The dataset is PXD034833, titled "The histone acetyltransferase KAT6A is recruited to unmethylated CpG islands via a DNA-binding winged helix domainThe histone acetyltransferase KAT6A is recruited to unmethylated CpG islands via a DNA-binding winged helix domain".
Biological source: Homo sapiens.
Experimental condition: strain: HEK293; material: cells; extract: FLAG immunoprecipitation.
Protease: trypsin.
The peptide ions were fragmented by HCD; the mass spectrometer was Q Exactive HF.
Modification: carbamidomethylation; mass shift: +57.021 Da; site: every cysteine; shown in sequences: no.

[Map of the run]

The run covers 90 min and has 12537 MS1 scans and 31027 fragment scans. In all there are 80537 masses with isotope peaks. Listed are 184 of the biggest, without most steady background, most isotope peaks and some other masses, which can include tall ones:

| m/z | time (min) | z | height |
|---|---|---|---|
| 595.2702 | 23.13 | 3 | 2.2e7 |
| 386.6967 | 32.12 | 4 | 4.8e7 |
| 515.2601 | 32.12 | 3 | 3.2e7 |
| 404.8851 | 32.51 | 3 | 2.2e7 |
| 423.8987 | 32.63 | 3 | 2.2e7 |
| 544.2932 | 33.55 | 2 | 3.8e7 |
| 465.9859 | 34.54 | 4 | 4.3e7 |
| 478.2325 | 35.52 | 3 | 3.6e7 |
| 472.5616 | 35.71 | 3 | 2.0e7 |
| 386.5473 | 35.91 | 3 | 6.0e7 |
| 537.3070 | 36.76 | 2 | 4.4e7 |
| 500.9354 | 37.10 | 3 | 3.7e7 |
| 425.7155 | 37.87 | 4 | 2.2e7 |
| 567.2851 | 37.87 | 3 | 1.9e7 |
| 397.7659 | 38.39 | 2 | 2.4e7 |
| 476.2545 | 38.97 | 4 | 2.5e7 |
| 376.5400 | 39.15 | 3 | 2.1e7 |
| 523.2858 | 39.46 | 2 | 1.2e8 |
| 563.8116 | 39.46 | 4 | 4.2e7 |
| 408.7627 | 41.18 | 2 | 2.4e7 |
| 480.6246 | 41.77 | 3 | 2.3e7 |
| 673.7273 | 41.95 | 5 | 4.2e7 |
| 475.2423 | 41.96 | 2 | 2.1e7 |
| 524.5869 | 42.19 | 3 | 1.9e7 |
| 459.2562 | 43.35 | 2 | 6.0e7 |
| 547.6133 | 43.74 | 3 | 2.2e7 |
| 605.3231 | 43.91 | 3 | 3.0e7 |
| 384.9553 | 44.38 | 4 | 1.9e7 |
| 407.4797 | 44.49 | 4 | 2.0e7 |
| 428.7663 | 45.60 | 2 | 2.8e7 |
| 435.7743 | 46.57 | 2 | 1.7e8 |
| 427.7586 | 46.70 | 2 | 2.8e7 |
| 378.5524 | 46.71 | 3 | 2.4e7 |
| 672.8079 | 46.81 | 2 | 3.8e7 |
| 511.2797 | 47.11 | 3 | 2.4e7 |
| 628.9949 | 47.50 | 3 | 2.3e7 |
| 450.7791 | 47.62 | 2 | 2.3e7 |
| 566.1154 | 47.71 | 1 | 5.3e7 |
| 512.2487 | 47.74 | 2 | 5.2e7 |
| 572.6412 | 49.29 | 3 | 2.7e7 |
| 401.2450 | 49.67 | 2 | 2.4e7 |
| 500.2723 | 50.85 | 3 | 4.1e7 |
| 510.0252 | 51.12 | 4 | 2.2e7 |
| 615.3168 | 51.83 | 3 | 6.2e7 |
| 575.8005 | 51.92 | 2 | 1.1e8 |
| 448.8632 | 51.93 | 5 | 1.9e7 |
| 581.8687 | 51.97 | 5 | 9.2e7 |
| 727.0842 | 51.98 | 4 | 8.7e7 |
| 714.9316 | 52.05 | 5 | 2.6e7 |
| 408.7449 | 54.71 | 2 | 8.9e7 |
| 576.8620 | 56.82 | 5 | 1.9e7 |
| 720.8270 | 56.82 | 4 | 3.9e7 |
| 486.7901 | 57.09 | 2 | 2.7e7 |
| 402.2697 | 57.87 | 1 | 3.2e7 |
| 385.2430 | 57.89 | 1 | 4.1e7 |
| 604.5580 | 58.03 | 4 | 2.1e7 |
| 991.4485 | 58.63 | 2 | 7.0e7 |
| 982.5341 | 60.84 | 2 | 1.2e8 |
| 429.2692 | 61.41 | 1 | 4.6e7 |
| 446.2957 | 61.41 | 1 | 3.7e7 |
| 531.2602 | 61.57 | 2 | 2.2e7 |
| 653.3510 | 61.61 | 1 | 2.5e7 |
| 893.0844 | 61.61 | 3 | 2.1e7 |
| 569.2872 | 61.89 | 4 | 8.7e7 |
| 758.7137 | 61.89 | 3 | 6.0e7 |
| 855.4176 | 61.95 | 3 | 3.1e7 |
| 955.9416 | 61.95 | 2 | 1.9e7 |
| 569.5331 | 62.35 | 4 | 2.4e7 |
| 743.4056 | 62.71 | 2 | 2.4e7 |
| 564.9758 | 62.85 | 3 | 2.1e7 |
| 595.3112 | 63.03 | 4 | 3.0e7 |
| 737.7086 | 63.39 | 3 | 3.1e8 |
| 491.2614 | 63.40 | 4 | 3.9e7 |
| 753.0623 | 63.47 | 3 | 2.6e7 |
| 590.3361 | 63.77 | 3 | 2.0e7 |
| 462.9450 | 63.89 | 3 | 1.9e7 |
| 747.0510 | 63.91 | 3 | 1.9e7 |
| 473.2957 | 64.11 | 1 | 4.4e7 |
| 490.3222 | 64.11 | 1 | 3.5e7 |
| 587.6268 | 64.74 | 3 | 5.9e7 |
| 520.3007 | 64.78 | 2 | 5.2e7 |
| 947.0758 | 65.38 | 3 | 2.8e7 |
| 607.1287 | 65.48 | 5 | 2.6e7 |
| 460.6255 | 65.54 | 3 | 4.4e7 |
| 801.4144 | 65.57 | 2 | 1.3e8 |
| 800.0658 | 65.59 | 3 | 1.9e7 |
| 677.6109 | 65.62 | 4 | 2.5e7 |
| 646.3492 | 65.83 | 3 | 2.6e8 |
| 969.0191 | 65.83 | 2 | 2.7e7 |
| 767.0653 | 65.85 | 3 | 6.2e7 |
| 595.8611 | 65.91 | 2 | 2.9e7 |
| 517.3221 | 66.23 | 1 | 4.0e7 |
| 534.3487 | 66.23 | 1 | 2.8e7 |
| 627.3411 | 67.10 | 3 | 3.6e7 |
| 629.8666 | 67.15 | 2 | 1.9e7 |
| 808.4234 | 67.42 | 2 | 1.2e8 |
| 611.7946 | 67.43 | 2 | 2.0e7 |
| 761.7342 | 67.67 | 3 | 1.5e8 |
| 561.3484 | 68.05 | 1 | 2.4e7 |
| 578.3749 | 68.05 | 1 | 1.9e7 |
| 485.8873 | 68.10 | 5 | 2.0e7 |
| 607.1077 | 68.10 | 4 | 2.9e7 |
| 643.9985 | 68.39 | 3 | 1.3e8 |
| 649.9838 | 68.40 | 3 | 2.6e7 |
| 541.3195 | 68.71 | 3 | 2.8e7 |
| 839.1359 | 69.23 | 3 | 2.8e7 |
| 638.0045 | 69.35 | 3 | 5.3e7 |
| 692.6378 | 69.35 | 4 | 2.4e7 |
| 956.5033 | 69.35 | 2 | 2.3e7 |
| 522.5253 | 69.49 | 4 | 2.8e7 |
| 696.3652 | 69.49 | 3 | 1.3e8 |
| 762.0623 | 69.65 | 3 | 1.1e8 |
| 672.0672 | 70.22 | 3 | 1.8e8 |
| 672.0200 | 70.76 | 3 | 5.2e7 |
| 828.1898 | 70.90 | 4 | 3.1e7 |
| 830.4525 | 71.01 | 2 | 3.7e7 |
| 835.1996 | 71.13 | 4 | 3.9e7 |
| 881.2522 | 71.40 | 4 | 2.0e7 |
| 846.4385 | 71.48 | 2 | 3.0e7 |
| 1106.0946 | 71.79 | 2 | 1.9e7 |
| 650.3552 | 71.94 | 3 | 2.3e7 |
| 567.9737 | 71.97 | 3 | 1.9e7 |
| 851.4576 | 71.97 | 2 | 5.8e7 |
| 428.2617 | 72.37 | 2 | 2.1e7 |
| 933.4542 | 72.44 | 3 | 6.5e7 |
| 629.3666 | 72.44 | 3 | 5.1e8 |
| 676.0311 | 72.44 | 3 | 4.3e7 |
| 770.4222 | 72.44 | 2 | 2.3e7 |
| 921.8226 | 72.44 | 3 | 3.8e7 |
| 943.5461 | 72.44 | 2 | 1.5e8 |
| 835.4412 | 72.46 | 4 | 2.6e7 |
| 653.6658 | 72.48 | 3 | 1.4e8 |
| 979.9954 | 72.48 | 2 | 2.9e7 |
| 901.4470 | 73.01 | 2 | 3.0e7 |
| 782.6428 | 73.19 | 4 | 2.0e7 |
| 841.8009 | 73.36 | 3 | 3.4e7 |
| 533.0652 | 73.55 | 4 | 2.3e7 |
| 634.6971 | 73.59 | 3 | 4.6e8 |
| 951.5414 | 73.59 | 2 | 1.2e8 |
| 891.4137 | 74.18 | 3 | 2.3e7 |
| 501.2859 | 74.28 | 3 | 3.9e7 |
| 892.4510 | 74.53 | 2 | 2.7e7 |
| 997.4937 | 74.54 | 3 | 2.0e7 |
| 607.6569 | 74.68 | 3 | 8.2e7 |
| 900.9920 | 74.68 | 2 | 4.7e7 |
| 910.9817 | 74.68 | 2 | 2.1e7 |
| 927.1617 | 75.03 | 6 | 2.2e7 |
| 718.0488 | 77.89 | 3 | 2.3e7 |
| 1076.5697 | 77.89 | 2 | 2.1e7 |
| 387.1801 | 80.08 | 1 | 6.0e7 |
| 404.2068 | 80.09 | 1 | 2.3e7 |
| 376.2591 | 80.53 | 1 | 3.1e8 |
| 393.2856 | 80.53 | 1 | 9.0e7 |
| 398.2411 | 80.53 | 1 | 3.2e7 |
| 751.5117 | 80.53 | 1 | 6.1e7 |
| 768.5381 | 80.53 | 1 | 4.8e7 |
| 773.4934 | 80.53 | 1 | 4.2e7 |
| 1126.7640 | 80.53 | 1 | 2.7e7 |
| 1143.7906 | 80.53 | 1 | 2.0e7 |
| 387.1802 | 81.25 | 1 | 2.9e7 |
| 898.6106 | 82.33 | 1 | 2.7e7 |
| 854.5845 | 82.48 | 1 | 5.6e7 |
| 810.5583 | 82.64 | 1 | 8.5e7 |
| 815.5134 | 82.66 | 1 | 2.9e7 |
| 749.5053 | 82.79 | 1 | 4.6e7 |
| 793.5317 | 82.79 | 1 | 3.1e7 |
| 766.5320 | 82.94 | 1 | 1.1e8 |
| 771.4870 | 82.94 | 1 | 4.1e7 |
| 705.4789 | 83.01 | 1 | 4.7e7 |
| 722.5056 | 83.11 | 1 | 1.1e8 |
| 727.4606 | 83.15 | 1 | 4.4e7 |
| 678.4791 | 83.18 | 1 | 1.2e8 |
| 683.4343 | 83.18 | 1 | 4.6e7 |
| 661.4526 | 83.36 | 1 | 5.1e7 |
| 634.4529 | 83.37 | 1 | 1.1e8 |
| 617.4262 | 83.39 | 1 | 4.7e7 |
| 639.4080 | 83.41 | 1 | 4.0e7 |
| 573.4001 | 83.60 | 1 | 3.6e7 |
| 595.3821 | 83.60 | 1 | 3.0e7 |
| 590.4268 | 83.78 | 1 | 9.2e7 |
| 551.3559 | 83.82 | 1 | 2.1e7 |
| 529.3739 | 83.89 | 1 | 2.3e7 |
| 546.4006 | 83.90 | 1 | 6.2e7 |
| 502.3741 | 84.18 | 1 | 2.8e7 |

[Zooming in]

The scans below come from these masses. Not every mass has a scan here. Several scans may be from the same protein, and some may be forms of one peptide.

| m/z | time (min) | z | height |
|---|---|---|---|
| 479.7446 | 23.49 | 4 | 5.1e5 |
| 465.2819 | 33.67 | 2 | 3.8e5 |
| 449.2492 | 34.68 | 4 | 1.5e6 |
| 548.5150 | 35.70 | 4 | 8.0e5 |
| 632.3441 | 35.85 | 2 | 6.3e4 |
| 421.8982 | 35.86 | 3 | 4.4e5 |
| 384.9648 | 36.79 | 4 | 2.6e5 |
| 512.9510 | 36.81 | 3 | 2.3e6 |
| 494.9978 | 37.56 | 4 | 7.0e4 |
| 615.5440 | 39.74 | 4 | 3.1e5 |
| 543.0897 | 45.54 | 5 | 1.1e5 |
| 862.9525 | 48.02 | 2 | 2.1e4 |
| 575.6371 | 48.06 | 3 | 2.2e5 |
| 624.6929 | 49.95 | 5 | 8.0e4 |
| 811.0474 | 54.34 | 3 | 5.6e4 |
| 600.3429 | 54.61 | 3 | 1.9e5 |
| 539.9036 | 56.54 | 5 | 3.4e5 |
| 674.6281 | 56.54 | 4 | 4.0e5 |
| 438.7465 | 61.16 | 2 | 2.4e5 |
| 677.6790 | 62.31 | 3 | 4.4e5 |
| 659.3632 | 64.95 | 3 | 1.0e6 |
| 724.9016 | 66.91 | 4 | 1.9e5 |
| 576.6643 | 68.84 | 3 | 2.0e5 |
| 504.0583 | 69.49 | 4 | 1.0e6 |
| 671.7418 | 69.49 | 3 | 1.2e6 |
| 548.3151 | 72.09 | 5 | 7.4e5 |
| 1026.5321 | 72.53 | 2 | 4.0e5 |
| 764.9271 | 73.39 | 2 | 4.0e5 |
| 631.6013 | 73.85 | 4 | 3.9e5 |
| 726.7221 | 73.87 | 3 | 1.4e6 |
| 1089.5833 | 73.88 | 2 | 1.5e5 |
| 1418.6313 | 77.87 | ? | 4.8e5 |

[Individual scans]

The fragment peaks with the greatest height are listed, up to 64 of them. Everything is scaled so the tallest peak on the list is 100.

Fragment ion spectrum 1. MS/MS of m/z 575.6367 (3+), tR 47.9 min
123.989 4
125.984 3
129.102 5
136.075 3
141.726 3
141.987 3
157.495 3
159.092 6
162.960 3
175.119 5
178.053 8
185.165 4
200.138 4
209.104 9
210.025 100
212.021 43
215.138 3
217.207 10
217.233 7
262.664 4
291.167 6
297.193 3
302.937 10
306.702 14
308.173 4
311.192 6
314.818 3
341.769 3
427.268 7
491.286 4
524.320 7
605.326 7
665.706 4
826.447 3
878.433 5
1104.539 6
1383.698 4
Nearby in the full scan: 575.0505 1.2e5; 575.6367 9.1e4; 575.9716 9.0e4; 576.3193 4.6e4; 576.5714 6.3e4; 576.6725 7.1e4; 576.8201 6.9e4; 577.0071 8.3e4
Peptide candidates:
* NLKAPPPESWNTVSGK [very likely]
From: OTU domain-containing protein 4 (OTUD4, Q01804)
Peak assignments: y1-H2O+ at 129.102, Imm-W at 159.092, a2+ at 200.138, b5++ at 262.664, y3+ at 291.167, b6++ at 311.192, b4+ at 427.268, y5+ at 491.286, b5+ at 524.320, y6+ at 605.326, y8+ at 878.433, y10+ at 1104.539

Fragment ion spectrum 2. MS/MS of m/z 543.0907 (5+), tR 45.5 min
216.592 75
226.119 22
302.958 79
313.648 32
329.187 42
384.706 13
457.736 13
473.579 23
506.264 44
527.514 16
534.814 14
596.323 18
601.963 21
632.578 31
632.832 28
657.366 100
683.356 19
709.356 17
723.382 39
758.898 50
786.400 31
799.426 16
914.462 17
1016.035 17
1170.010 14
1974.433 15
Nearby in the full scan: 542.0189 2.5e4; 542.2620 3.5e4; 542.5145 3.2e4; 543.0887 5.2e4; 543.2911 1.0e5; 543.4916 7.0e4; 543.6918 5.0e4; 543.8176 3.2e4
Peptide candidates:
* ALLQTHPEAQRAIEAAPQEPEQKR [toss-up]
From: FLYWCH family member 2 (FLYWCH2, Q96CP2), if the peptide is right
Peak assignments: y5++ at 329.187, y6-H2O++ at 384.706, y7++ at 457.736, y8++ at 506.264, y5+ at 657.366, y18+++ at 683.356, y6+ at 786.400, y7+ at 914.462

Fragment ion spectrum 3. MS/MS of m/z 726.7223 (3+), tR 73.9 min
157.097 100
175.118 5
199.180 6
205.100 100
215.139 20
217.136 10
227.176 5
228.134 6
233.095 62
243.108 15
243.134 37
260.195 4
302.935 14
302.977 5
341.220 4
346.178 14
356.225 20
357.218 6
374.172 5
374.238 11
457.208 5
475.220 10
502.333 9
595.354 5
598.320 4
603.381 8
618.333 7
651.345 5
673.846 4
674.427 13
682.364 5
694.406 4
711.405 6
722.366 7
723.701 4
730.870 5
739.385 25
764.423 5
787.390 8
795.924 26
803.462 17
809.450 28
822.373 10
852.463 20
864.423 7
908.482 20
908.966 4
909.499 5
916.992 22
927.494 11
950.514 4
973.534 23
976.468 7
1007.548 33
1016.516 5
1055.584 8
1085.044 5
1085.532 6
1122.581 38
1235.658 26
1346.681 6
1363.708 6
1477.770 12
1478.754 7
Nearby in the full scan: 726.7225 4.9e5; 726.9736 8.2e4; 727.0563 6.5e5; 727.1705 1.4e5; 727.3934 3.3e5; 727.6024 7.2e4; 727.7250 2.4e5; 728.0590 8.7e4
Peptide candidates:
* TMLELLNQLDGFEATKNIK [near certain]
From: 26S proteasome regulatory subunit 8 (PSMC5, P62195)
Peak assignments: LL-CO internal at 199.180, a2+ at 205.100, LE-CO internal at 215.139, LL internal at 227.176, LN internal at 228.134, b2+ at 233.095, NQ internal at 243.108, LE internal at 243.134, y2+ at 260.195, LLN internal at 341.220, b3+ at 346.178, y3-NH3+ at 357.218, MLE internal at 374.172, y3+ at 374.238, b4-H2O+ at 457.208, b4+ at 475.220, y4+ at 502.333, y5+ at 603.381, y11++ at 618.333, y12-NH3++ at 673.846, y6+ at 674.427, y12++ at 682.364, y13-NH3++ at 730.870, y13++ at 739.385, y14++ at 795.924, y7+ at 803.462, y15++ at 852.463, y16-NH3++ at 908.482, y16++ at 916.992, y8+ at 950.514, y17++ at 973.534, y9+ at 1007.548, b18++ at 1016.516, y10+ at 1122.581, y11+ at 1235.658, y12-NH3+ at 1346.681, y12+ at 1363.708, y13+ at 1477.770

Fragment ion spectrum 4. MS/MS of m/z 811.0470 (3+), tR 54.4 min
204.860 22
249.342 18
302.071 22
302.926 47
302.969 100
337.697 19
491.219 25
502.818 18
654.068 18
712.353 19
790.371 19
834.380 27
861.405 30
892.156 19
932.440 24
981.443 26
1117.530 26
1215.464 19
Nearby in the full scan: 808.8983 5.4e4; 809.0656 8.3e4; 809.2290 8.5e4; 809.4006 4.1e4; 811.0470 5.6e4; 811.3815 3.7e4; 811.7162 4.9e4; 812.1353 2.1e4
Peptide candidates:
* RFSADEQFFSVGQAASSSAHSSK [very likely]
From: Phosphorylase b kinase regulatory subunit alpha, liver isoform (PHKA2, P46019)
Peak assignments: b8++ at 491.219, y8+ at 790.371, b7+ at 834.380, y9+ at 861.405, y10+ at 932.440, b8+ at 981.443, y12+ at 1117.530

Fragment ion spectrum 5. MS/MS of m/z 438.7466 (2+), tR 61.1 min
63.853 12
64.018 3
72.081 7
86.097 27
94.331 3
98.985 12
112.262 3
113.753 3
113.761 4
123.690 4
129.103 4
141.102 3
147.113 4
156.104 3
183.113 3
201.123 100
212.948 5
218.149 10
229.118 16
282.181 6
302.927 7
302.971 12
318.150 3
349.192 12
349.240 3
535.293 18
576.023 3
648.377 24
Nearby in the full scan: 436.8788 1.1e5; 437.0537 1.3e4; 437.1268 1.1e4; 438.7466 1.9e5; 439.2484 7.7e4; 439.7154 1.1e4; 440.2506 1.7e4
Peptide candidates:
* DILSVMAK [near certain]
From: Phosphorylase b kinase regulatory subunit alpha, liver isoform (PHKA2, P46019)
Peak assignments: Imm-V at 72.081, Imm-L/I at 86.097, y1-H2O+ at 129.103, y1+ at 147.113, a2+ at 201.123, y2+ at 218.149, b2+ at 229.118, SVM internal at 318.150, y3+ at 349.192, y5+ at 535.293, y6+ at 648.377

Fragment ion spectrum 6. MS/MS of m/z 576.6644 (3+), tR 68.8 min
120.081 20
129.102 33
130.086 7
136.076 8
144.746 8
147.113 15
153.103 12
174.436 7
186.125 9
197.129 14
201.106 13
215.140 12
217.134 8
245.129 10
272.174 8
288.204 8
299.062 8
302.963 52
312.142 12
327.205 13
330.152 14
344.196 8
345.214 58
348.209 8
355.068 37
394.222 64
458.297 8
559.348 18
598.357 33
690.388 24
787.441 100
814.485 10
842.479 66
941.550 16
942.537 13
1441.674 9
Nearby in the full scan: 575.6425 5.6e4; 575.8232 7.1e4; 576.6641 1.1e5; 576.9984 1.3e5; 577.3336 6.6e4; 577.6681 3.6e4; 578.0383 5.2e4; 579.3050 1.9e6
Peptide candidates:
* AKGLEVPFVPMTLPTK [near certain]
From: Phosphorylase b kinase regulatory subunit alpha, liver isoform (PHKA2, P46019)
Peak assignments: Imm-F at 120.081, y1-H2O+ at 129.102, y1-NH3+ at 130.086, y1+ at 147.113, KG internal at 186.125, VP internal at 197.129, TL internal at 215.140, PF-CO internal at 217.134, PF internal at 245.129, y3-H2O+ at 327.205, VPF internal at 344.196, y3+ at 345.214, b7++ at 348.209, y7++ at 394.222, y4+ at 458.297, y5+ at 559.348, b6+ at 598.357, y6+ at 690.388, y7+ at 787.441, a8+ at 814.485, b8+ at 842.479, b9+ at 941.550

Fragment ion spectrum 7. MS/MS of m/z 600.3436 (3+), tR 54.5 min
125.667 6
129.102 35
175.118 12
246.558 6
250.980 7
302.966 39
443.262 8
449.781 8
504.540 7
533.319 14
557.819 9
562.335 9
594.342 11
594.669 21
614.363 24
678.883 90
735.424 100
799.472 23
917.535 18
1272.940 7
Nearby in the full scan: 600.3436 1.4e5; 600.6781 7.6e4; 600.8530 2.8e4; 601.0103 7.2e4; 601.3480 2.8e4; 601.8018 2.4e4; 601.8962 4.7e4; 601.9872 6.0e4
Peptide candidates:
* NSKIEISELNRVIQR [near certain]
From: Keratin, type II cytoskeletal 1 (KRT1, P04264) (or a close relative), a common contaminant
Peak assignments: y1+ at 175.118, b4+ at 443.262, y7++ at 449.781, y13+++ at 533.319, y9++ at 557.819, prec-H2O+++ at 594.342, prec-NH3+++ at 594.669, y10++ at 614.363, y11++ at 678.883, y12++ at 735.424, y13++ at 799.472

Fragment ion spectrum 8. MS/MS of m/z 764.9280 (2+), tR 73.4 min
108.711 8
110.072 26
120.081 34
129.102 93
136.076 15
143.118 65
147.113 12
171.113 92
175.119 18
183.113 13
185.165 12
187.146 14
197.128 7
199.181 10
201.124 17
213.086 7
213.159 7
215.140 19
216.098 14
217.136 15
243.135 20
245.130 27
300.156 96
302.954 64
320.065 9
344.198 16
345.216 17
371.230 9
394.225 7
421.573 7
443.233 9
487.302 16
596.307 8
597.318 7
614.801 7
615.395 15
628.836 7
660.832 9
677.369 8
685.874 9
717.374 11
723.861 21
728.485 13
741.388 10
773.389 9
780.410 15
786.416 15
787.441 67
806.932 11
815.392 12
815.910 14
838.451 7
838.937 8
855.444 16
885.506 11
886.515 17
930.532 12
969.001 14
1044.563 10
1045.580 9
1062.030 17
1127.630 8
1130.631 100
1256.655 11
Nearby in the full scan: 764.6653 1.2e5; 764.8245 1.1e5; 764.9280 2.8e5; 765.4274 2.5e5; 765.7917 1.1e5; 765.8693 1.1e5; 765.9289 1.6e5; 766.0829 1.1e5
Relative to scan 6, the neutral mass is about 199.13 Da lighter. The peaks in common include that scan's y1+, y3+, y7+ and y7++.
Peptide candidates:
* GLEVPFVPMTLPTK [near certain]
From: Phosphorylase b kinase regulatory subunit alpha, liver isoform (PHKA2, P46019)
Peak assignments: Imm-F at 120.081, y1-H2O+ at 129.102, a2+ at 143.118, y1+ at 147.113, b2+ at 171.113, b3+ at 300.156, VPF internal at 344.198, y3+ at 345.216, y7++ at 394.225, PMTL internal at 443.233, y7+ at 787.441, y8+ at 886.515, y10+ at 1130.631

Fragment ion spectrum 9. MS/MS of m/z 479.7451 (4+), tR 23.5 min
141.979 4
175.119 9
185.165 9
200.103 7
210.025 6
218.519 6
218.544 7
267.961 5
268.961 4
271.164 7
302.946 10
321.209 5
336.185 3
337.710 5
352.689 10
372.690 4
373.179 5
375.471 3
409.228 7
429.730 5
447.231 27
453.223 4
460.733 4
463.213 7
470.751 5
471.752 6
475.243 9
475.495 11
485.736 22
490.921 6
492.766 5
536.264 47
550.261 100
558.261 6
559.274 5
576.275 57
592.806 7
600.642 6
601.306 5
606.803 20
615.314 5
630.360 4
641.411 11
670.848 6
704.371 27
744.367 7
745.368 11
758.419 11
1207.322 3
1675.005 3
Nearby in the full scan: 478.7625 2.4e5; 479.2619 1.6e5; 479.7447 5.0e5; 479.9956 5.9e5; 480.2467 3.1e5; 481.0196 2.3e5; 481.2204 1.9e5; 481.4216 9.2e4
Peptide candidates:
* IRRDEEGNEIKESNAR [near certain]
From: RNA polymerase-associated protein LEO1 (LEO1, Q8WVC0)
Peak assignments: y1+ at 175.119, b4++ at 271.164, y6++ at 352.689, y7++ at 409.228, y4+ at 447.231, prec-H2O++++ at 475.243, prec-H2O++++ iso1 at 475.495, b8++ at 485.736, b9++ at 550.261, y5-H2O+ at 558.261, y5+ at 576.275, b10++ at 606.803, b11++ at 670.848, y6+ at 704.371

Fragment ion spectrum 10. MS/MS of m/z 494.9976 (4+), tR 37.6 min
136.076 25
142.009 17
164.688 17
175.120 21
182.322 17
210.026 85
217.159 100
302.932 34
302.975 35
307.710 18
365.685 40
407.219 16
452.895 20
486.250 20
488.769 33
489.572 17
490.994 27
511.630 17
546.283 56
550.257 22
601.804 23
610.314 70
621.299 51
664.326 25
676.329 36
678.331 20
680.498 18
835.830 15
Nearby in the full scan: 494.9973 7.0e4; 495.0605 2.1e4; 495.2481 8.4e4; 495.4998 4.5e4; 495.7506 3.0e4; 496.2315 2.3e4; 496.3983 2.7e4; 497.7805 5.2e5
Peptide candidates:
* YRTEAHQDVVGRFNER [very likely]
From: RNA cytidine acetyltransferase (NAT10, Q9H0A0)
Peak assignments: Imm-Y at 136.076, y1+ at 175.120, y10+++ at 407.219, y11+++ at 452.895, y8++ at 488.769, y9++ at 546.283, b4+ at 550.257, y10-NH3++ at 601.804, y10++ at 610.314, b5+ at 621.299

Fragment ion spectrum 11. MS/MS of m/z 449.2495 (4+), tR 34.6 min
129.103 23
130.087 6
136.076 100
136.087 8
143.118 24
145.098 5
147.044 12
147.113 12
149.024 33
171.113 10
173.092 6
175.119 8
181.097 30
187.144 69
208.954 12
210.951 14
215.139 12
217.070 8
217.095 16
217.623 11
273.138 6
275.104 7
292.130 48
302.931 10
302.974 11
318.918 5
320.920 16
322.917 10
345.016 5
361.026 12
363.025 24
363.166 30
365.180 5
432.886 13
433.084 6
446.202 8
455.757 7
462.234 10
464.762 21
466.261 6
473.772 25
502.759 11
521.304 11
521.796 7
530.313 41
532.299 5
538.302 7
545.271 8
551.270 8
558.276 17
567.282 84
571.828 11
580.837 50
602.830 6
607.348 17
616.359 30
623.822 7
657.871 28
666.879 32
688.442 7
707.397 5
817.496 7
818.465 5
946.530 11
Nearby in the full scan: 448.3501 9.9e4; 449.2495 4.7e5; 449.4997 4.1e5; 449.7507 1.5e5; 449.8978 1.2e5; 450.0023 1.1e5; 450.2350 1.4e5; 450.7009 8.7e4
Peptide candidates:
* YQAVTATLEEKRKEK [near certain]
From: Large ribosomal subunit protein uL13 (RPL13A, P40429) (or a close relative)
Peak assignments: y1-H2O+ at 129.103, y1-NH3+ at 130.087, Imm-Y at 136.076, AV-CO internal at 143.118, TA-CO internal at 145.098, y1+ at 147.113, AV internal at 171.113, TA internal at 173.092, TL-CO internal at 187.144, TL internal at 215.139, b2-NH3+ at 275.104, b2+ at 292.130, b3+ at 363.166, b4+ at 462.234, y7-H2O++ at 464.762, y7++ at 473.772, y8-H2O++ at 521.304, y8-NH3++ at 521.796, y8++ at 530.313, b5-H2O+ at 545.271, y9-H2O++ at 571.828, y9++ at 580.837, y10-H2O++ at 607.348, y10++ at 616.359, y11-H2O++ at 657.871, y11++ at 666.879, y5+ at 688.442, y12-H2O++ at 707.397, y6+ at 817.496, y7+ at 946.530

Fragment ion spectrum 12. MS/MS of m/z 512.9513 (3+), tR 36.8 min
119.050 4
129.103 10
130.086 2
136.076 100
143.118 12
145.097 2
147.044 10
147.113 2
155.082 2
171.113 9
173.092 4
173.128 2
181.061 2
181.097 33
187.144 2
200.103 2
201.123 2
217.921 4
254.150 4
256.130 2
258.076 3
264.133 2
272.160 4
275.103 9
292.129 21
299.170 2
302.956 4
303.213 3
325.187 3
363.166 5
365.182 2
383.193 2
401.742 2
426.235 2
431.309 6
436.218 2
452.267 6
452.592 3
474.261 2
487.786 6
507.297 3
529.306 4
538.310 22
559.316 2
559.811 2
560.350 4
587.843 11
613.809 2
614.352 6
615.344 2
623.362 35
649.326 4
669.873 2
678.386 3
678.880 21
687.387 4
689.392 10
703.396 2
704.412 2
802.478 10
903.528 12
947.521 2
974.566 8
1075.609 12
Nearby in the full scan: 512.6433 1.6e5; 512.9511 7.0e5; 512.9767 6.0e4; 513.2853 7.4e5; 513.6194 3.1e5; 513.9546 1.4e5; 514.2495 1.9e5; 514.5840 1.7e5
Against scan 11, the neutral mass is about 257.14 Da lighter. The peaks in common include that scan's b2+, b3+ and y1+. Shifted by that mass, divided by the ion's charge: that scan's y5+ to 431.309 (y3+ here), y6+ to 560.350 (y4+ here), y7+ to 689.392 (y5+ here), y8++ to 401.742 (y6++ here), y9++ to 452.267 (y7++ here).
Peptide candidates:
* YQAVTATLEEKRK [near certain]
From: Large ribosomal subunit protein uL13 (RPL13A, P40429) (or a close relative)
Peak assignments: y1-H2O+ at 129.103, y1-NH3+ at 130.086, Imm-Y at 136.076, AV-CO internal at 143.118, TA-CO internal at 145.097, y1+ at 147.113, TA-H2O internal at 155.082, AV internal at 171.113, TA internal at 173.092, VT-CO internal at 173.128, QA internal at 200.103, VT internal at 201.123, AVT-H2O internal at 254.150, a2+ at 264.133, AVT internal at 272.160, b2-NH3+ at 275.103, b2+ at 292.129, QAV internal at 299.170, y2+ at 303.213, b3+ at 363.166, y6++ at 401.742, y3+ at 431.309, y7++ at 452.267, y8++ at 487.786, y9-H2O++ at 529.306, y9++ at 538.310, y4+ at 560.350, y10++ at 587.843, y11-H2O++ at 614.352, y11++ at 623.362, y12-H2O++ at 678.386, y12-NH3++ at 678.880, y12++ at 687.387, y5+ at 689.392, y6+ at 802.478, y7+ at 903.528, y8+ at 974.566, y9+ at 1075.609

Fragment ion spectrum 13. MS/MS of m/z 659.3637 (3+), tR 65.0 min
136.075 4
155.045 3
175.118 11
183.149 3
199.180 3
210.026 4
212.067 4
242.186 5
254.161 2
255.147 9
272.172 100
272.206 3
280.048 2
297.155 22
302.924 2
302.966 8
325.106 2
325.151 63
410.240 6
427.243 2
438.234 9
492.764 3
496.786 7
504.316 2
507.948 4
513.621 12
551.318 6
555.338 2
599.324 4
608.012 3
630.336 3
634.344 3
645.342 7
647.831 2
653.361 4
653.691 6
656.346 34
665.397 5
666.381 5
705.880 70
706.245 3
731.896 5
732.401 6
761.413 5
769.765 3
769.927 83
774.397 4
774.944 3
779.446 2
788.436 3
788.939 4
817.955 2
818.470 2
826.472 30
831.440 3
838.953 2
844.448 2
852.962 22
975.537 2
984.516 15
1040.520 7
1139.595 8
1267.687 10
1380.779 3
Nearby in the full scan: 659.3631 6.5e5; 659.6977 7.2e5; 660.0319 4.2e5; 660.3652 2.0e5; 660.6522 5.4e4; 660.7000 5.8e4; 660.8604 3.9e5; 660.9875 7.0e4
Peptide candidates:
* GN(-nh3)GLIKVNGRPLEMIEPR [likely]
From: Small ribosomal subunit protein uS9 (RPS16, P62249), if the peptide is right
Peak assignments: b2+ at 155.045, y1+ at 175.118, b3+ at 212.067, IK internal at 242.186, y2-H2O+ at 254.161, y2-NH3+ at 255.147, y2+ at 272.172, a4+ at 297.155, b4+ at 325.151, a5+ at 410.240, VNGR internal at 427.243, b5+ at 438.234, y8++ at 492.764, b10++ at 496.786, y10++ at 599.324, y5+ at 645.342, y11-NH3++ at 647.831, prec-H2O+++ at 653.361, prec-NH3+++ at 653.691, y11++ at 656.346, b7+ at 665.397, b13++ at 666.381, y12++ at 705.880, b14++ at 731.896, b14++ iso1 at 732.401, y13-NH3++ at 761.413, y13++ at 769.927, b8+ at 779.446, b15++ at 788.436, b15++ iso1 at 788.939, y14-NH3++ at 817.955, y14++ at 826.472, b16-NH3++ at 844.448, b16++ at 852.962, b10-NH3+ at 975.537, y8+ at 984.516

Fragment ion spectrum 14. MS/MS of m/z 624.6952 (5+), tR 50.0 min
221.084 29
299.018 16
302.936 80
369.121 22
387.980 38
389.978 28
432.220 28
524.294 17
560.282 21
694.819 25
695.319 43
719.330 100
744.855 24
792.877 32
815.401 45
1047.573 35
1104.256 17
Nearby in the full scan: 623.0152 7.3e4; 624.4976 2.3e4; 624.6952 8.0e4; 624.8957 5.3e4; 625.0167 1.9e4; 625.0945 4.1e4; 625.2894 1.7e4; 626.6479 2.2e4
Peptide candidates:
* SPLKNDKDGMMYGPPVGTYHDPSAQEAGR picked at isotope +1 [toss-up]
From: Transcription factor 20 (TCF20, Q9UGU0), if the peptide is right
Peak assignments: y4+ at 432.220, y5+ at 560.282, y13++ at 694.819, y13++ iso1 at 695.319, b13++ at 719.330, y15++ at 792.877, y8+ at 815.401

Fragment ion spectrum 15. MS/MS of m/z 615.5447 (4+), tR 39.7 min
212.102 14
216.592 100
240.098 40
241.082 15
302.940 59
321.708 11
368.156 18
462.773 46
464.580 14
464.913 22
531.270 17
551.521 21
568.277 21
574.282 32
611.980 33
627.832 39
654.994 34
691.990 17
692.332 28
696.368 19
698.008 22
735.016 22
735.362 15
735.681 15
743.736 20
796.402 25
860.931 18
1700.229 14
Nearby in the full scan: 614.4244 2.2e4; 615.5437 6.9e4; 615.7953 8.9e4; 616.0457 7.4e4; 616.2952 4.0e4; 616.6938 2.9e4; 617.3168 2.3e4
Peptide candidates:
* (pyro)-QQQEELEAEHGTGDKPAAPRER [very likely]
From: Bystin (BYSL, Q13895)
Peak assignments: a2+ at 212.102, b2+ at 240.098, b3+ at 368.156, y8++ at 462.773, y13+++ at 464.580, y13+++ iso1 at 464.913, y15+++ at 531.270, y16+++ at 574.282, y17+++ at 611.980, y12++ at 627.832, y18+++ at 654.994, y13++ at 696.368, y19+++ at 698.008, y15++ at 796.402, y16++ at 860.931

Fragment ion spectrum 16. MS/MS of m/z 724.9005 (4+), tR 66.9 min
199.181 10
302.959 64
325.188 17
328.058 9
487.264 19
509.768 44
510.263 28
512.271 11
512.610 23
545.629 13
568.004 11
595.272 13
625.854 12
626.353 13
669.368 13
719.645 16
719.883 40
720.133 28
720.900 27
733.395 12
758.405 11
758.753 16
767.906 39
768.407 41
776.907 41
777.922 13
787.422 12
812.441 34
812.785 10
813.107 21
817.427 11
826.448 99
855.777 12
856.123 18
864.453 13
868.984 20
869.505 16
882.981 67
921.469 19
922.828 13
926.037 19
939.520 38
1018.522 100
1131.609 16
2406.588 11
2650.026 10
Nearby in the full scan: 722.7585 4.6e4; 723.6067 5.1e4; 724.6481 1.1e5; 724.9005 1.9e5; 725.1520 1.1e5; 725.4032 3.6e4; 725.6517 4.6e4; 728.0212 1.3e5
Peptide candidates:
* IGRNDRLNPTLSQSVILPGGLVSMETK picked at isotope +1 [very likely]
From: Transcription factor 20 (TCF20, Q9UGU0)
Peak assignments: LNP internal at 325.188, y10++ at 509.768, b9-NH3++ at 510.263, y5+ at 595.272, b11++ at 625.854, b11++ iso1 at 626.353, b12++ at 669.368, prec-H2O++++ at 720.133, b13++ at 733.395, b14-H2O++ at 767.906, b14-NH3++ at 768.407, b14++ at 776.907, b15-H2O++ at 817.427, b15++ at 826.448, y8+ at 864.453, b16++ at 882.981, y9+ at 921.469, b8+ at 939.520, y10+ at 1018.522, y11+ at 1131.609

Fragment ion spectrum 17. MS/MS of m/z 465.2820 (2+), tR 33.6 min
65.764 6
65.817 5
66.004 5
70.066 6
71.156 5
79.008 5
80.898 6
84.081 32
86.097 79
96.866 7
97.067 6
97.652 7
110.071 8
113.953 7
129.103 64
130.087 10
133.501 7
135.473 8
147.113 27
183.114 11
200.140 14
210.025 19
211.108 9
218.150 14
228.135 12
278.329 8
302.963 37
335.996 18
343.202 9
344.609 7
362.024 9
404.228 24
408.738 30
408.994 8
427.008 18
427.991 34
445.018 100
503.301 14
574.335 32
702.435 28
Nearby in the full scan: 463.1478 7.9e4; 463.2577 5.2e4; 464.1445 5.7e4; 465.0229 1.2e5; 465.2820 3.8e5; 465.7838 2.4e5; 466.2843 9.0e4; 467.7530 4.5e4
Peptide candidates:
* LNKAVWAK [near certain]
From: Large ribosomal subunit protein eL31 (RPL31, P62899)
Peak assignments: Imm-K-NH3 at 84.081, Imm-L/I at 86.097, y1-H2O+ at 129.103, y1-NH3+ at 130.087, y1+ at 147.113, a2+ at 200.140, b2-NH3+ at 211.108, y2+ at 218.150, b2+ at 228.135, y6-NH3++ at 343.202, y3+ at 404.228, y7++ at 408.738, y4+ at 503.301, y5+ at 574.335, y6+ at 702.435

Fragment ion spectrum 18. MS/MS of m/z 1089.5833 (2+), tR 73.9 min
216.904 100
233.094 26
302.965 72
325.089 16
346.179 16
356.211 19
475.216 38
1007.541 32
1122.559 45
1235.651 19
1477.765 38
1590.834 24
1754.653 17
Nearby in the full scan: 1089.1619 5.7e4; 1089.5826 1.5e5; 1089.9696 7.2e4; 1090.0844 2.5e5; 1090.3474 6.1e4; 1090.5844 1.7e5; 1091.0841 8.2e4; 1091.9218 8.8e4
Same neutral mass as scan 3, at another charge and at about the same time. Recurring here: scan 3's b2+, b3+, b4+, y9+, y10+, y11+ and y13+.
Peptide candidates:
* TMLELLNQLDGFEATKNIK [very likely]
From: 26S proteasome regulatory subunit 8 (PSMC5, P62195)
Peak assignments: b2+ at 233.094, b3+ at 346.179, b4+ at 475.216, y9+ at 1007.541, y10+ at 1122.559, y11+ at 1235.651, y13+ at 1477.765, y14+ at 1590.834

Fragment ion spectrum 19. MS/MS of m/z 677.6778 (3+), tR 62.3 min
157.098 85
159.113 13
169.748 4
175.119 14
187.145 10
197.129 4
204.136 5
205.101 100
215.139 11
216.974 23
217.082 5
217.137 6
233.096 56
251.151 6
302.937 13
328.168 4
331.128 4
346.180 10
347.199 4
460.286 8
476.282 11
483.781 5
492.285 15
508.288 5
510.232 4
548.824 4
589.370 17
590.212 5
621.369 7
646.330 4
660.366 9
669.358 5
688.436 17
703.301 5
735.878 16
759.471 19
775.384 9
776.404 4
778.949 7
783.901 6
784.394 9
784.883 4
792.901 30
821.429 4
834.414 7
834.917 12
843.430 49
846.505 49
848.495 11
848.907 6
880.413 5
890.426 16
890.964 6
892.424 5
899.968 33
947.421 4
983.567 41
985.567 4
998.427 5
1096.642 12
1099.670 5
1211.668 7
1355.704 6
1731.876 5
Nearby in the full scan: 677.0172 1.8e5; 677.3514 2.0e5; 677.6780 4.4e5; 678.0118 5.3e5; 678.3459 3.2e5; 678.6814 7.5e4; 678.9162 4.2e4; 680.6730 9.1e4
Peptide candidates:
* TMLTNDGSDIHSAVLSTIR [near certain]
From: Phosphorylase b kinase regulatory subunit alpha, liver isoform (PHKA2, P46019)
Peak assignments: y1+ at 175.119, LT-CO internal at 187.145, LT-H2O internal at 197.129, a2+ at 205.101, LT internal at 215.139, b2+ at 233.096, IH internal at 251.151, b3-H2O+ at 328.168, TND internal at 331.128, b3+ at 346.180, y4+ at 476.282, y9++ at 492.285, y10++ at 548.824, y5+ at 589.370, y13-H2O++ at 669.358, y6+ at 688.436, y14++ at 735.878, y7+ at 759.471, y15-H2O++ at 783.901, y15-NH3++ at 784.394, y15++ at 792.901, y16-H2O++ at 834.414, y16-NH3++ at 834.917, y16++ at 843.430, y8+ at 846.505, y17-H2O++ at 890.964, y17++ at 899.968, y9+ at 983.567, y10+ at 1096.642, y11+ at 1211.668
Further peaks fit a co-eluting peptide: SAIVHLINYQDDAELATR (3+, m/z 677.02): y4+ at 460.286, b5+ at 508.288, b6+ at 621.369, y6+ at 660.366, b8+ at 848.495, y8+ at 890.426

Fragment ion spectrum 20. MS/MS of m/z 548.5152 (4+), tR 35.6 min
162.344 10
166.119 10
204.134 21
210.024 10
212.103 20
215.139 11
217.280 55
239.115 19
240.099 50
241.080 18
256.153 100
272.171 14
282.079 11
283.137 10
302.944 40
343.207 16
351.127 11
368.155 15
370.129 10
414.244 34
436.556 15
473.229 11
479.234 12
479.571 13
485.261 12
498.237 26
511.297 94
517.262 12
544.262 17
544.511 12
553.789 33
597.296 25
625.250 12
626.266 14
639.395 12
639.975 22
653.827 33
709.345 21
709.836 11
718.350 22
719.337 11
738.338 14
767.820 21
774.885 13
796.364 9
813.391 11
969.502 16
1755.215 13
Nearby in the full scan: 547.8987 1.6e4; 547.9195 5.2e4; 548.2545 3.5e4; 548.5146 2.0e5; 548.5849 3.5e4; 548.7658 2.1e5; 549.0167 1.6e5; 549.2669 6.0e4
Peptide candidates:
* QQQEELEAEHGTGDKPAAPR [near certain]
From: Bystin (BYSL, Q13895)
Peak assignments: b2-H2O+ at 239.115, b2-NH3+ at 240.099, y5++ at 256.153, y2+ at 272.171, y3+ at 343.207, b3-NH3+ at 368.155, y4+ at 414.244, y14+++ at 479.234, y14+++ iso1 at 479.571, y10++ at 485.261, y5+ at 511.297, prec-NH3++++ at 544.262, prec-NH3++++ iso1 at 544.511, y11++ at 553.789, b5-H2O+ at 625.250, y6+ at 639.395, y13++ at 653.827, y14-H2O++ at 709.345, y14-NH3++ at 709.836, y14++ at 718.350, b6-H2O+ at 738.338, b14-H2O++ at 767.820, y15++ at 774.885, y10+ at 969.502

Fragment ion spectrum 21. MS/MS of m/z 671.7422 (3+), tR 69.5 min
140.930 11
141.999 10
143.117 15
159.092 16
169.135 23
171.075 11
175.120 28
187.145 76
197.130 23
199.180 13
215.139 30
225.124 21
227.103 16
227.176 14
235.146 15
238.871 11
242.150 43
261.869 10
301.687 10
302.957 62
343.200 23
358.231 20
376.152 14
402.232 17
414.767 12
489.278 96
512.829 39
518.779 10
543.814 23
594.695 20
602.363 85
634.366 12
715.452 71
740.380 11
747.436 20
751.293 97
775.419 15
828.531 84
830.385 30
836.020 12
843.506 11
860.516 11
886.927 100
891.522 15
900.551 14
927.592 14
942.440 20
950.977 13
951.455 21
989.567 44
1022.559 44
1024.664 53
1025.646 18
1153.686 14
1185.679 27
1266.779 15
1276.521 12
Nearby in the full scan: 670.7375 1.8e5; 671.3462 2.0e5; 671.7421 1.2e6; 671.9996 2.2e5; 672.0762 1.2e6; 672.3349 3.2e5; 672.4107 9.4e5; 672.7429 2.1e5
Peptide candidates:
* TLQYKLLEPVLLLGKER [near certain]
From: Small ribosomal subunit protein uS9 (RPS16, P62249)
Peak assignments: y1+ at 175.120, a2+ at 187.145, b2-H2O+ at 197.130, LL-CO internal at 199.180, b2+ at 215.139, EP internal at 227.103, LL internal at 227.176, LQ internal at 242.150, y5++ at 301.687, b3+ at 343.200, y6++ at 358.231, y7++ at 414.767, y4+ at 489.278, y9++ at 512.829, b9++ at 543.814, y5+ at 602.363, b5+ at 634.366, y6+ at 715.452, b6+ at 747.436, y7+ at 828.531, y14++ at 836.020, b7-NH3+ at 843.506, b7+ at 860.516, y15-NH3++ at 891.522, y8+ at 927.592, b8+ at 989.567, y9+ at 1024.664, y10+ at 1153.686, b10+ at 1185.679, y11+ at 1266.779

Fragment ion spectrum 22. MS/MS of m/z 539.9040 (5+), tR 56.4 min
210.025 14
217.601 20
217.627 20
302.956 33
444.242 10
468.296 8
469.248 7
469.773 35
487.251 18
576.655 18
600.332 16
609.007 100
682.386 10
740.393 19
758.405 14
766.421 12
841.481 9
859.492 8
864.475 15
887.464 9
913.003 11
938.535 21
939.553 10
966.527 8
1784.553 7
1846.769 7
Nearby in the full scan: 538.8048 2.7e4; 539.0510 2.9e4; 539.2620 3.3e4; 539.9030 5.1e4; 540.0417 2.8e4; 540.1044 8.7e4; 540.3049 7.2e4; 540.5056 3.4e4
Peptide candidates:
* KADTALASIPPVAEGKAHPPTQILNR [very likely]
From: OTU domain-containing protein 4 (OTUD4, Q01804)
Peak assignments: b5-H2O+ at 469.248, y8++ at 469.773, b5+ at 487.251, y16+++ at 576.655, b6+ at 600.332, y17+++ at 609.007, b8-H2O+ at 740.393, b8+ at 758.405, y14++ at 766.421, y7+ at 841.481, y16++ at 864.475, y17++ at 913.003, y8+ at 938.535

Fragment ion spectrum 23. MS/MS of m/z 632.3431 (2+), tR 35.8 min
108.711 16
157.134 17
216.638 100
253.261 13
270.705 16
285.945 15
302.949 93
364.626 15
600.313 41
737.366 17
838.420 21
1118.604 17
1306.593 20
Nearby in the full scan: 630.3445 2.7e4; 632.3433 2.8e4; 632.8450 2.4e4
Peptide candidates:
* ALLQTHPEAQR [very likely]
From: FLYWCH family member 2 (FLYWCH2, Q96CP2)
Peak assignments: a2+ at 157.134, y5+ at 600.313, y6+ at 737.366, y7+ at 838.420

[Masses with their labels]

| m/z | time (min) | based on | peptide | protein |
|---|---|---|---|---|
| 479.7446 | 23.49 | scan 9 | IRRDEEGNEIKESNAR | LEO1 |
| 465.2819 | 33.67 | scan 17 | LNKAVWAK | RPL31 |
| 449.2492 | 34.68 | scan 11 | YQAVTATLEEKRKEK | RPL13A (or a close relative) |
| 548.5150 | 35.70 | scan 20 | QQQEELEAEHGTGDKPAAPR | BYSL |
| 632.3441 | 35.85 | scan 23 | ALLQTHPEAQR | FLYWCH2 |
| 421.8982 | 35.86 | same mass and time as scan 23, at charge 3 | ALLQTHPEAQR | FLYWCH2 |
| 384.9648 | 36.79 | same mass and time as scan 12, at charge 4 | YQAVTATLEEKRK | RPL13A (or a close relative) |
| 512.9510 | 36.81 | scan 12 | YQAVTATLEEKRK | RPL13A (or a close relative) |
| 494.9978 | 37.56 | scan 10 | YRTEAHQDVVGRFNER | NAT10 |
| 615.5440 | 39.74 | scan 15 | (pyro)-QQQEELEAEHGTGDKPAAPRER | BYSL |
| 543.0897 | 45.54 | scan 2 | ALLQTHPEAQRAIEAAPQEPEQKR (uncertain) | FLYWCH2, if the peptide is right |
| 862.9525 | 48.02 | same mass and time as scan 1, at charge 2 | NLKAPPPESWNTVSGK | OTUD4 |
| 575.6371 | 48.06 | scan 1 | NLKAPPPESWNTVSGK | OTUD4 |
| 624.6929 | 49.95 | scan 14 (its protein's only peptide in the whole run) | SPLKNDKDGMMYGPPVGTYHDPSAQEAGR picked at isotope +1 (uncertain) | TCF20, if the peptide is right (rests on one peptide) |
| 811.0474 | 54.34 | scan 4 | RFSADEQFFSVGQAASSSAHSSK | PHKA2 |
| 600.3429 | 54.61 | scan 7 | NSKIEISELNRVIQR | KRT1 (or a close relative), a contaminant |
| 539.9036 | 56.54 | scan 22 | KADTALASIPPVAEGKAHPPTQILNR | OTUD4 |
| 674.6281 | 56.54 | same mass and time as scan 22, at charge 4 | KADTALASIPPVAEGKAHPPTQILNR | OTUD4 |
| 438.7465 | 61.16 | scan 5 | DILSVMAK | PHKA2 |
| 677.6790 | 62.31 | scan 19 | TMLTNDGSDIHSAVLSTIR | PHKA2 |
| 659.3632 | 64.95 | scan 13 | GN(-nh3)GLIKVNGRPLEMIEPR (uncertain) | RPS16, if the peptide is right |
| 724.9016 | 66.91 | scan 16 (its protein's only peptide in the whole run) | IGRNDRLNPTLSQSVILPGGLVSMETK picked at isotope +1 | TCF20 (rests on one peptide) |
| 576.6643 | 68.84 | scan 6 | AKGLEVPFVPMTLPTK | PHKA2 |
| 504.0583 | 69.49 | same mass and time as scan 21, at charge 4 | TLQYKLLEPVLLLGKER | RPS16 |
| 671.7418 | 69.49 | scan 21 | TLQYKLLEPVLLLGKER | RPS16 |
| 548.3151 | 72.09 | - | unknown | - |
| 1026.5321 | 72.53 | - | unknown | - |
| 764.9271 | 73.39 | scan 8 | GLEVPFVPMTLPTK | PHKA2 |
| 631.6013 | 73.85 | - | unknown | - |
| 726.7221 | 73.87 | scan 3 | TMLELLNQLDGFEATKNIK | PSMC5 |
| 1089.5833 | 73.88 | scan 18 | TMLELLNQLDGFEATKNIK | PSMC5 |
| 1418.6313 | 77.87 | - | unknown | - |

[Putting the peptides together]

- Scans 1 and 22: 2 peptides of OTU domain-containing protein 4 (OTUD4, Q01804). These scans cover residues 328-343 and 945-970 of its 1114 residues.
- Scans 4, 5, 6, 8 and 19: 5 peptides of Phosphorylase b kinase regulatory subunit alpha, liver isoform (PHKA2, P46019). These scans cover residues 569-587, 698-721 and 1013-1035 of its 1235 residues.
- Scans 11 and 12: 2 peptides of Large ribosomal subunit protein uL13 (RPL13A, P40429). These scans cover residues 149-163 of its 203 residues. Each could also come from a close relative.
- Scans 15 and 20: 2 peptides of Bystin (BYSL, Q13895). These scans cover residues 64-85 of its 437 residues.